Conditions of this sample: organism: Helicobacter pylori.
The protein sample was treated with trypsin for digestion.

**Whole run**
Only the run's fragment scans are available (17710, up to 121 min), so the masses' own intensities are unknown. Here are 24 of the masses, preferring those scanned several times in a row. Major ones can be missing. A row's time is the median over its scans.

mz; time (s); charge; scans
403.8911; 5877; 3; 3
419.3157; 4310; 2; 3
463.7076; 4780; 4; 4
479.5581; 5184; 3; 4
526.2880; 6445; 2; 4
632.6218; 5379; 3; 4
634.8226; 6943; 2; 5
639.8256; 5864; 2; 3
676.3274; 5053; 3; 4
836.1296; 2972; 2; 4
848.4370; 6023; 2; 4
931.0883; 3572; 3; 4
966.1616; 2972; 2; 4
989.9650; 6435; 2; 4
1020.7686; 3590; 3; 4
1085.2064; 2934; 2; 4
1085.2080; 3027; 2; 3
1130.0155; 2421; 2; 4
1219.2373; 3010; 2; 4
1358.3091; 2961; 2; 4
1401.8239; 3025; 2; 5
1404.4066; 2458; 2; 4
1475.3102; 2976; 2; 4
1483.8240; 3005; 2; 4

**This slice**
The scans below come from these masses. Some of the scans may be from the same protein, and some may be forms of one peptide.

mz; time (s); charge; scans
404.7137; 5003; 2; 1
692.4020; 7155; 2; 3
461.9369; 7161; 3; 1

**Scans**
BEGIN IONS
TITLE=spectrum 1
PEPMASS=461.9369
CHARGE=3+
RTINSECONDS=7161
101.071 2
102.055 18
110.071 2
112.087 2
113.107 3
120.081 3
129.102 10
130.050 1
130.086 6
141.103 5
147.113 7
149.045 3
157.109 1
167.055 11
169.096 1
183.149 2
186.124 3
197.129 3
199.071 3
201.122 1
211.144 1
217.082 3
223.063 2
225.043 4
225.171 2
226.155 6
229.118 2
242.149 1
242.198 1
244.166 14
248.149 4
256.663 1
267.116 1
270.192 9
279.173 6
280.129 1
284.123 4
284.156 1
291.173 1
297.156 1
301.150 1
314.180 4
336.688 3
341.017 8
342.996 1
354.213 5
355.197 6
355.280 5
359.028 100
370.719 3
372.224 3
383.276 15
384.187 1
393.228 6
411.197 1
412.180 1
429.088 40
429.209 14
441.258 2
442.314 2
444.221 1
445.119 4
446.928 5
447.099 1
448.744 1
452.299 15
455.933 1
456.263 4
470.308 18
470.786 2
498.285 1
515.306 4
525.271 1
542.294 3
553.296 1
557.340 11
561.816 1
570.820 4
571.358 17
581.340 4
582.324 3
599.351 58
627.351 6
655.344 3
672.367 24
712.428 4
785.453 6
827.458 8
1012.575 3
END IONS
Peaks accounted for:
  147.113 y1 +K
  244.166 y2 +P
  372.224 y3 +Q
  557.340 y4 +K[+57.0215]
  279.173 y4^2+
  672.367 y5 +D
  336.688 y5^2+
  785.453 y6 +I
  393.228 y6^2+
  270.192 b2 +RI
  383.276 b3 +I
  470.308 b4 +S
  599.351 b5 +E
  712.428 b6 +I
  827.458 b7 +D
  1012.575 b8 +K[+57.0215]
  570.820 b9^2+ +Q
  129.102 y1-18
  130.086 y1-17
  226.155 y2-18
  354.213 y3-18
  355.197 y3-17
  655.344 y5-17
  448.744 y7-18^2+
  452.299 b4-18
  581.340 b5-18
  582.324 b5-17
  291.173 b5-18^2+
  561.816 b9-18^2+
  242.198 a2
  355.280 a3
  442.314 a4
  571.358 a5
  455.933 parent-18^3+
  456.263 parent-17^3+
  199.071 internal SE-18
  201.122 internal IS
  217.082 internal SE
  229.118 internal ID
  301.150 internal DK[+57.0215]
  314.180 internal K[+57.0215]Q
  429.209 internal DK[+57.0215]Q
  542.294 internal IDK[+57.0215]Q
  101.071 Imm-Q
  102.055 Imm-E
  112.087 Imm-R-17
Match: RIISEIDK[+57.0215]QPK
Confidence in the match: 90%
From: Putative peptidyl-prolyl cis-trans isomerase HP_0175 (HP_0175, P56112) (or a close relative)

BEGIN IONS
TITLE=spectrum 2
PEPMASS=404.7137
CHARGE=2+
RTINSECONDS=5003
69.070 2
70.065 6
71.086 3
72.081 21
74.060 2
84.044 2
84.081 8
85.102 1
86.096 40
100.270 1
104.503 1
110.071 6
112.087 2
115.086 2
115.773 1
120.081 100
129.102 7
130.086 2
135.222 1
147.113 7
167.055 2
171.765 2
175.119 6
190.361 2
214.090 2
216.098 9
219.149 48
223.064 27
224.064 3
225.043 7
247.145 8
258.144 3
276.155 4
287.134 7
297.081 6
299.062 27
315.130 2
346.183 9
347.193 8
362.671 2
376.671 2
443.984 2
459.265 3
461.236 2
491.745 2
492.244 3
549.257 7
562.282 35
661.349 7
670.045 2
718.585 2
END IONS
Peaks accounted for:
  147.113 y1 +K
  276.155 y2 +E
  347.193 y3 +A
  461.236 y4 +N
  562.282 y5 +T
  661.349 y6 +V
  247.145 b2 +FV
  129.102 y1-18
  130.086 y1-17
  258.144 y2-18
  219.149 a2
  216.098 internal TN
  287.134 internal TNA
  315.130 internal NAE
  72.081 Imm-V
  74.060 Imm-T
  84.044 Imm-E-18
  84.081 Imm-K-17
  120.081 Imm-F
Match: FVTNAEK
Confidence in the match: 99%
From: Chaperonin GroEL (groEL, P42383)

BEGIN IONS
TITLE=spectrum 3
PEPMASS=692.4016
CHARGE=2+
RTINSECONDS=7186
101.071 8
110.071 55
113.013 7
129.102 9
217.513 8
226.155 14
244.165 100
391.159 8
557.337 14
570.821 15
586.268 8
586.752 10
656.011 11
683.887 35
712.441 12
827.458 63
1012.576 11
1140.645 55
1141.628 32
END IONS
Peaks accounted for:
  244.165 y2 +PK
  557.337 y4 +K[+57.0215]Q
  712.441 b6
  827.458 b7 +D
  1012.576 b8 +K[+57.0215]
  1140.645 b9 +Q
  570.821 b9^2+
  129.102 y1-18
  226.155 y2-18
  683.887 parent-17^2+
  101.071 Imm-Q
Match: RIISEIDK[+57.0215]QPK
Confidence in the match: 40%
From: Putative peptidyl-prolyl cis-trans isomerase HP_0175 (HP_0175, P56112) (or a close relative), if the peptide is right

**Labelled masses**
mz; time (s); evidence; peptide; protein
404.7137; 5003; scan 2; FVTNAEK; groEL
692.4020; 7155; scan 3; RIISEIDK[+57.0215]QPK (only a guess); HP_0175 (or a close relative), if the peptide is right
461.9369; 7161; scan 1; RIISEIDK[+57.0215]QPK; HP_0175 (or a close relative)